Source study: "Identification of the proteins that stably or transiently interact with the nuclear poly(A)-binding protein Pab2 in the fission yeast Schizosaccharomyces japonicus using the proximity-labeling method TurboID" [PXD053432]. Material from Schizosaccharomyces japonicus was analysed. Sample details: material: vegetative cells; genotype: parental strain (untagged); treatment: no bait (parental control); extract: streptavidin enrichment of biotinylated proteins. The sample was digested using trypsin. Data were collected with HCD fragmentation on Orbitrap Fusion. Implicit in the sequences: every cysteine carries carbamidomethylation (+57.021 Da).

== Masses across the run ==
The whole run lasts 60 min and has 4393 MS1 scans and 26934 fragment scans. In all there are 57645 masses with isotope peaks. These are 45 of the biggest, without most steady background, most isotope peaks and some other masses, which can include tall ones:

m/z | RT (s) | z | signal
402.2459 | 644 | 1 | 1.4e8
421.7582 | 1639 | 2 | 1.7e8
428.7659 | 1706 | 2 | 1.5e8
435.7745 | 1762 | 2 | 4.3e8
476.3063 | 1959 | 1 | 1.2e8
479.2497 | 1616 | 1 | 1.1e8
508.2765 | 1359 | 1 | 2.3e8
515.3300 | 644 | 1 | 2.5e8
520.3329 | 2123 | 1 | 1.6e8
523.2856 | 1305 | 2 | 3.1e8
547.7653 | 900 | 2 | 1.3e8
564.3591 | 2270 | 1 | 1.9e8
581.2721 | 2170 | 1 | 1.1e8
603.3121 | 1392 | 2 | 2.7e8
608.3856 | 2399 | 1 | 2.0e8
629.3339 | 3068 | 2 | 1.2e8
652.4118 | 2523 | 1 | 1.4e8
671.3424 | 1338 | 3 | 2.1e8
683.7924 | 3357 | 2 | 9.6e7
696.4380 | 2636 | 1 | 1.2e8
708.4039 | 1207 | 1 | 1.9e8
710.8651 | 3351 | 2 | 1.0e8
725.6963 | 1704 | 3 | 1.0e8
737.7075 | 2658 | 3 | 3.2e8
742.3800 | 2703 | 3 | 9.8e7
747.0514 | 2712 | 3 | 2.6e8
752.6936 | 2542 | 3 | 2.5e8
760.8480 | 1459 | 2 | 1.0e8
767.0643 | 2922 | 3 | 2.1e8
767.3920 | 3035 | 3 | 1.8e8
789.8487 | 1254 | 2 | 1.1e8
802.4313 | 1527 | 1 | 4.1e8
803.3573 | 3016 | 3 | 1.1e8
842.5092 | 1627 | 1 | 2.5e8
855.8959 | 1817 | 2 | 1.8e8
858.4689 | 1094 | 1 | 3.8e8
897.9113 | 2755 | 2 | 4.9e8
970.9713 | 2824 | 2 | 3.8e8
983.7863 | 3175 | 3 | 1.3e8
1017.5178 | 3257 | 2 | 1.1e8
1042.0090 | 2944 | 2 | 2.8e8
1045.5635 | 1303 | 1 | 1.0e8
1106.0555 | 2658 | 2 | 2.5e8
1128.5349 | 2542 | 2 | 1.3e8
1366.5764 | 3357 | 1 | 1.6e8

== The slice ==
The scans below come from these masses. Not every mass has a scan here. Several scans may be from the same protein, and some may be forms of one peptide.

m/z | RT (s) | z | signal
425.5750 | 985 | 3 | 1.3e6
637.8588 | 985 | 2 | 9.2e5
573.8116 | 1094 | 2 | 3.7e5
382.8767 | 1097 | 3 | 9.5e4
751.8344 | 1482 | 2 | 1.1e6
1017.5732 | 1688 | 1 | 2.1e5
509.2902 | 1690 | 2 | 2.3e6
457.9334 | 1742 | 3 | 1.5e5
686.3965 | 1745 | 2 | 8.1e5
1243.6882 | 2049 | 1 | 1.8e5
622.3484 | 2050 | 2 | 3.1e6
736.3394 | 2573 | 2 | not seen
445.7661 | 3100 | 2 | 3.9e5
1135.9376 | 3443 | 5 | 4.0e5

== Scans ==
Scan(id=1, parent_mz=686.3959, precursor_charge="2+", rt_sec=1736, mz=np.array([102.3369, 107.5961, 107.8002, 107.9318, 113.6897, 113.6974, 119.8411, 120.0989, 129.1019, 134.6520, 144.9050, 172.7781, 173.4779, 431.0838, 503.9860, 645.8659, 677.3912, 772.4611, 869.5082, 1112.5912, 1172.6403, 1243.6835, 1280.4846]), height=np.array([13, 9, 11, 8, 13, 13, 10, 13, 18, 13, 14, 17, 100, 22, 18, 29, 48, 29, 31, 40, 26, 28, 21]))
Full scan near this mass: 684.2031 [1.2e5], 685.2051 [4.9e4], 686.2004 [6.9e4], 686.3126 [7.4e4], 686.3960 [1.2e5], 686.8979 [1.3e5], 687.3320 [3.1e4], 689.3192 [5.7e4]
Labelled peaks: 772.4611 -> y7, 1172.6403 -> y11, 1243.6835 -> y12 +A, 869.5082 -> b9, 1112.5912 -> b11 +NE, 129.1019 -> y1-H2O, 677.3912 -> precursor-H2O++
First choice: KATGEIVAVNEIK (0.90)
From: 60S ribosomal protein L20 (rpl20Aa, B6K219)

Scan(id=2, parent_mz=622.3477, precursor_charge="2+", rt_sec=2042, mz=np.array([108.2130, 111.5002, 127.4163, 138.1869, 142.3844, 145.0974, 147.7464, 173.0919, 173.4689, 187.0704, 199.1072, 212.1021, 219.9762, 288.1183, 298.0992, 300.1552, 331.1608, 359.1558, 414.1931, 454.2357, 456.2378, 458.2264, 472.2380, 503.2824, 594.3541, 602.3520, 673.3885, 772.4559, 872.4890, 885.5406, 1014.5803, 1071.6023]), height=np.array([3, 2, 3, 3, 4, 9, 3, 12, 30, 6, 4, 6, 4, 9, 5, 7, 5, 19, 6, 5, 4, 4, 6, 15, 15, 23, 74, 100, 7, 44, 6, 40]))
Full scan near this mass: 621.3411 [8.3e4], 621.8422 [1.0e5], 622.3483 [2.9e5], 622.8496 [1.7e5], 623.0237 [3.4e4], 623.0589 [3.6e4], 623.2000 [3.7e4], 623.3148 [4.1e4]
Labelled peaks: 503.2824 -> y4, 602.3520 -> y5 +V, 673.3885 -> y6 +A, 772.4559 -> y7 +V, 885.5406 -> y8 +I, 1014.5803 -> y9 +E, 1071.6023 -> y10 +G, 173.0919 -> b2 +AT, 359.1558 -> b4 +GE, 472.2380 -> b5 +I, 212.1021 -> b3-H2O, 145.0974 -> a2, 331.1608 -> a4, 187.0704 -> internal GE, 288.1183 -> internal TGE, 300.1552 -> internal GEI
First choice: ATGEIVAVNEIK (0.99)
From: 60S ribosomal protein L20 (rpl20Aa, B6K219)

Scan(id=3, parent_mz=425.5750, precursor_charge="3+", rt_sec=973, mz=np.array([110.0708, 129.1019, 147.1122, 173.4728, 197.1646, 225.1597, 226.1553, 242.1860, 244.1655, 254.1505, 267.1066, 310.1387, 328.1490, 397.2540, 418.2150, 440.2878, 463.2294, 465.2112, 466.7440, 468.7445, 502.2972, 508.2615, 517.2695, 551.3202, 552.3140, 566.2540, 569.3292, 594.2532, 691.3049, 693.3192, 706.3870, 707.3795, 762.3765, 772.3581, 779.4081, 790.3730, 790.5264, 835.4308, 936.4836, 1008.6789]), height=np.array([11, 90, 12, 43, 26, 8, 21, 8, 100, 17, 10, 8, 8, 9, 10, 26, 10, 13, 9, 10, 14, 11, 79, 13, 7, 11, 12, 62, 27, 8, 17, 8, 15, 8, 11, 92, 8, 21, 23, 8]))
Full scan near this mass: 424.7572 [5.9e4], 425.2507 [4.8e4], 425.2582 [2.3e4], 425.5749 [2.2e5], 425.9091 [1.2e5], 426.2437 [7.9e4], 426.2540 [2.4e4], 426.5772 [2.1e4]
Labelled peaks: 147.1122 -> y1 +K, 244.1655 -> y2 +P, 936.4836 -> y8, 468.7445 -> y8++, 517.2695 -> y9++ +P, 242.1860 -> b2 +KI, 440.2878 -> b4 +PT, 569.3292 -> b5 +E, 706.3870 -> b6 +H, 835.4308 -> b7 +E, 418.2150 -> b7++, 466.7440 -> b8++ +P, 129.1019 -> y1-H2O, 226.1553 -> y2-H2O, 508.2615 -> y9-H2O++, 225.1597 -> b2-NH3, 551.3202 -> b5-H2O, 267.1066 -> internal EH, 310.1387 -> internal PTE-H2O, 328.1490 -> internal PTE, 463.2294 -> internal HEPV, 465.2112 -> internal PTEH, 594.2532 -> internal PTEHE, 691.3049 -> internal PTEHEP, 110.0708 -> H immonium
First choice: KIPTEHEPVPK (0.99)
From: 60S ribosomal protein L20 (rpl20Aa, B6K219)

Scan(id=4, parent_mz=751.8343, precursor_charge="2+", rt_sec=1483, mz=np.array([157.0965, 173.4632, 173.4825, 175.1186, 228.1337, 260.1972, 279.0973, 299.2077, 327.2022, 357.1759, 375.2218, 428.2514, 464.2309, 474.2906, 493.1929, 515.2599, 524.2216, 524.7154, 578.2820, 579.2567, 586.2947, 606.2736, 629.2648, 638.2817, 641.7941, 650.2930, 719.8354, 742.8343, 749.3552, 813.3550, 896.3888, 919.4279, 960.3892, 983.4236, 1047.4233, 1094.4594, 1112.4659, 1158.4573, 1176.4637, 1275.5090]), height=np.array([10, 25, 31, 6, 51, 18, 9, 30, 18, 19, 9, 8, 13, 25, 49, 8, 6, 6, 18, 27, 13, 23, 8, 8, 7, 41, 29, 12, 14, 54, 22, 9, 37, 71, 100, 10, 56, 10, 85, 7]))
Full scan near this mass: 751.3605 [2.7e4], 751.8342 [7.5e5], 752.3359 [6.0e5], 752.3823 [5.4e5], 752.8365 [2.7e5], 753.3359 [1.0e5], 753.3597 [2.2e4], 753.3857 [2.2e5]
Labelled peaks: 175.1186 -> y1 +R, 464.2309 -> y4 +M[Oxidation]AA, 579.2567 -> y5 +D, 650.2930 -> y6 +A, 813.3550 -> y7 +Y, 960.3892 -> y8 +M[Oxidation], 1047.4233 -> y9 +S, 1176.4637 -> y10 +E, 157.0965 -> b2 +VG, 228.1337 -> b3 +A, 327.2022 -> b4 +V, 515.2599 -> y5-CH4SO, 586.2947 -> y6-CH4SO, 749.3552 -> y7-CH4SO, 896.3888 -> y8-CH4SO, 983.4236 -> y9-CH4SO, 1112.4659 -> y10-CH4SO, 1158.4573 -> y10-H2O, 629.2648 -> y11-H2O++, 299.2077 -> a4, 719.8354 -> precursor-CH4SO++, 742.8343 -> precursor-H2O++, 357.1759 -> internal GAVE
First choice: VGAVESM[Oxidation]YADM[Oxidation]AAR (0.99)
From: 60S ribosomal protein L20 (rpl20Aa, B6K219)

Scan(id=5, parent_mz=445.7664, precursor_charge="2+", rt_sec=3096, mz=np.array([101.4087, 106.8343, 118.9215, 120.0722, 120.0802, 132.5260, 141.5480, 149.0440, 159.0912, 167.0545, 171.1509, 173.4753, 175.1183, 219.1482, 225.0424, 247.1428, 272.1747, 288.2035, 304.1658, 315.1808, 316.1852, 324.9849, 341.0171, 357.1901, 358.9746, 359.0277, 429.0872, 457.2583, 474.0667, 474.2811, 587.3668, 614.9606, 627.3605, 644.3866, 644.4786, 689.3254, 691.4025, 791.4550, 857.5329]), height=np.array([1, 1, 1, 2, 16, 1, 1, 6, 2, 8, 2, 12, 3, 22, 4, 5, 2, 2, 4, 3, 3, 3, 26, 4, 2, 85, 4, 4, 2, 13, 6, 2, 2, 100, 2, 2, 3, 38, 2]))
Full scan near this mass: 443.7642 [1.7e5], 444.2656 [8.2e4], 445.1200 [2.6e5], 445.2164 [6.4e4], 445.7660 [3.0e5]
Labelled peaks: 175.1183 -> y1 +R, 288.2035 -> y2 +I, 474.2811 -> y3 +W, 587.3668 -> y4 +I, 644.3866 -> y5 +G, 791.4550 -> y6 +F, 247.1428 -> b2 +VF, 304.1658 -> b3 +G, 457.2583 -> y3-NH3, 627.3605 -> y5-NH3, 219.1482 -> a2, 357.1901 -> internal GIW, 120.0802 -> F immonium, 159.0912 -> W immonium
First choice: VFGIWIR (0.99)
From: 60S ribosomal protein L20 (rpl20Aa, B6K219)

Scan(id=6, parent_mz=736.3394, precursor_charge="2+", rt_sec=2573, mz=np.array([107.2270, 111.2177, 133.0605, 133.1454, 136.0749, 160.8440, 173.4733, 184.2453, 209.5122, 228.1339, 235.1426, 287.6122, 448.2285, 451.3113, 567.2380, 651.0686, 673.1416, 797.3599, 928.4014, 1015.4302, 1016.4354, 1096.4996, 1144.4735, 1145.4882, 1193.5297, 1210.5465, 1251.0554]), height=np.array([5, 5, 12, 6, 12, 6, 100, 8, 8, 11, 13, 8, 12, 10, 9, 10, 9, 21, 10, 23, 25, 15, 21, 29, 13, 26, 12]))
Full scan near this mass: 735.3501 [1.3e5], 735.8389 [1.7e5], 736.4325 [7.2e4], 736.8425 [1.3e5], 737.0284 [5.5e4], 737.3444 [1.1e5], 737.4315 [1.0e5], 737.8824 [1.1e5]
Labelled peaks: 448.2285 -> y4, 797.3599 -> y7 +YAD, 928.4014 -> y8 +M, 1015.4302 -> y9 +S, 1144.4735 -> y10 +E, 228.1339 -> b3 +VGA, 136.0749 -> Y immonium, 1016.4354 -> y9 M+1
First choice: VGAVESMYADMAAR isolated at M+1 (0.90)
From: 60S ribosomal protein L20 (rpl20Aa, B6K219)

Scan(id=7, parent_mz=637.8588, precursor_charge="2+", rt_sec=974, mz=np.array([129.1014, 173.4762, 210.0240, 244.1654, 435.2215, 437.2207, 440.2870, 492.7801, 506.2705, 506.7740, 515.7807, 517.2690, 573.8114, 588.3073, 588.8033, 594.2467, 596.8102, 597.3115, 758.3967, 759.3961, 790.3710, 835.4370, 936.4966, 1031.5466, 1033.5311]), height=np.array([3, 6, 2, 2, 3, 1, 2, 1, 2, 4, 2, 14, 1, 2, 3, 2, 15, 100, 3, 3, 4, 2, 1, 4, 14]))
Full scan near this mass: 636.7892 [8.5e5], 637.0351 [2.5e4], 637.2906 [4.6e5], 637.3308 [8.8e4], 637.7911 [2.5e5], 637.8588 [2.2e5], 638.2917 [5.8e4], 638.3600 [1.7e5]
Same neutral mass as scan 3, in a different charge state and at about the same time. Shared peaks include scan 3's b4, b7, y2 and y9++.
Labelled peaks: 244.1654 -> y2 +PK, 1033.5311 -> y9, 517.2690 -> y9++, 573.8114 -> y10++ +I, 440.2870 -> b4, 835.4370 -> b7 +EHE, 1031.5466 -> b9 +PV, 129.1014 -> y1-H2O
First choice: KIPTEHEPVPK (0.99)
From: 60S ribosomal protein L20 (rpl20Aa, B6K219)

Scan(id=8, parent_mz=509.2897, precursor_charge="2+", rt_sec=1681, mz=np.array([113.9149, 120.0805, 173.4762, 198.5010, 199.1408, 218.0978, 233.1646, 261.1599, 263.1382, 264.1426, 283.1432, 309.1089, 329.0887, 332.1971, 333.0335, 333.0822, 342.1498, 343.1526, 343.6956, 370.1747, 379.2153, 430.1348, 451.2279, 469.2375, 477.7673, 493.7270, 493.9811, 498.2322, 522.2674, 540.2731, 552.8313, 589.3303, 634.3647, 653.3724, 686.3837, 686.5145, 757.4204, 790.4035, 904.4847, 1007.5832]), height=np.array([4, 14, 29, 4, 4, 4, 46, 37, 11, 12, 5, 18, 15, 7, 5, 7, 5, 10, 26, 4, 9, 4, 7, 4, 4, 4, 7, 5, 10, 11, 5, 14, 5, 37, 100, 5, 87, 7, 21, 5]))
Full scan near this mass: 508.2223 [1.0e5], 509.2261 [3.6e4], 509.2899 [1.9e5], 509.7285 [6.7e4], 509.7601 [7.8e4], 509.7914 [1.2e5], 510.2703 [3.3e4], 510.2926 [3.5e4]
Labelled peaks: 589.3303 -> y6, 686.3837 -> y7 +P, 343.6956 -> y7++, 757.4204 -> y8 +A, 379.2153 -> y8++, 904.4847 -> y9 +F, 261.1599 -> b2 +LF, 332.1971 -> b3 +A, 233.1646 -> a2, 370.1747 -> internal PNAS, 469.2375 -> internal PNASV, 120.0805 -> F immonium
First choice: LFAPNASVAK (0.90)
From: 60S ribosomal protein L20 (rpl20Aa, B6K219)

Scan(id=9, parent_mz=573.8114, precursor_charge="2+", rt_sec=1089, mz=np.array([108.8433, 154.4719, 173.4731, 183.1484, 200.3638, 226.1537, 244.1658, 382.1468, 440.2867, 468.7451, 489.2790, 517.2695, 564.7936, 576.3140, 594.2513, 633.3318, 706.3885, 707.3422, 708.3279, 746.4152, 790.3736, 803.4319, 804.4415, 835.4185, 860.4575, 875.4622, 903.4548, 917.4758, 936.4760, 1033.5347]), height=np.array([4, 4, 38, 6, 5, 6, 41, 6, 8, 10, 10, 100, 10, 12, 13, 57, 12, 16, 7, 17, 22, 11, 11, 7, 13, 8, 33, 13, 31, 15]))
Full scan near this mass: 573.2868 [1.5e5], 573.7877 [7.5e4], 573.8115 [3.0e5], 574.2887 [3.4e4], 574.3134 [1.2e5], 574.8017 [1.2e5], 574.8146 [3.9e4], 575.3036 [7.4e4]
Compared with scan 7, this peptide measures about 128.09 Da lighter. The peaks in common include that scan's y2, y9 and y9++. Shifted by that mass: that scan's b7 to 707.3422 (b6 here), b9 to 903.4548 (b8 here).
Labelled peaks: 244.1658 -> y2 +PK, 440.2867 -> y4 +PV, 706.3885 -> y6 +HE, 835.4185 -> y7 +E, 936.4760 -> y8 +T, 468.7451 -> y8++, 1033.5347 -> y9 +P, 517.2695 -> y9++, 707.3422 -> b6, 903.4548 -> b8 +PV, 226.1537 -> y2-H2O, 183.1484 -> a2, 875.4622 -> a8, 594.2513 -> internal PTEHE
First choice: IPTEHEPVPK (0.99)
From: 60S ribosomal protein L20 (rpl20Aa, B6K219)

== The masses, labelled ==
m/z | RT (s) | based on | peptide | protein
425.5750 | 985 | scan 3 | KIPTEHEPVPK | rpl20Aa
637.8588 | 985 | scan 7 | KIPTEHEPVPK | rpl20Aa
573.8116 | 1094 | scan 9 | IPTEHEPVPK | rpl20Aa
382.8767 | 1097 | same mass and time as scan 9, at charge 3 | IPTEHEPVPK | rpl20Aa
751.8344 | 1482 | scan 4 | VGAVESM[Oxidation]YADM[Oxidation]AAR | rpl20Aa
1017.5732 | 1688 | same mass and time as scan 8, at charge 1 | LFAPNASVAK | rpl20Aa
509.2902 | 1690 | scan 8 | LFAPNASVAK | rpl20Aa
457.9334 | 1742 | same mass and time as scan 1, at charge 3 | KATGEIVAVNEIK | rpl20Aa
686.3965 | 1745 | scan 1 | KATGEIVAVNEIK | rpl20Aa
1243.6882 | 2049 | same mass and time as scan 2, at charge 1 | ATGEIVAVNEIK | rpl20Aa
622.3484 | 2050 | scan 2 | ATGEIVAVNEIK | rpl20Aa
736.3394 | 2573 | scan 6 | VGAVESMYADMAAR isolated at M+1 | rpl20Aa
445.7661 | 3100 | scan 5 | VFGIWIR | rpl20Aa
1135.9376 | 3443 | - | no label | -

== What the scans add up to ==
- Scans 1, 2, 3, 4, 5, 6, 7, 8 and 9: 7 peptides of 60S ribosomal protein L20 (rpl20Aa, B6K219). These scans cover residues 12-22, 28-37, 52-64, 73-79 and 99-112 of its 171 residues.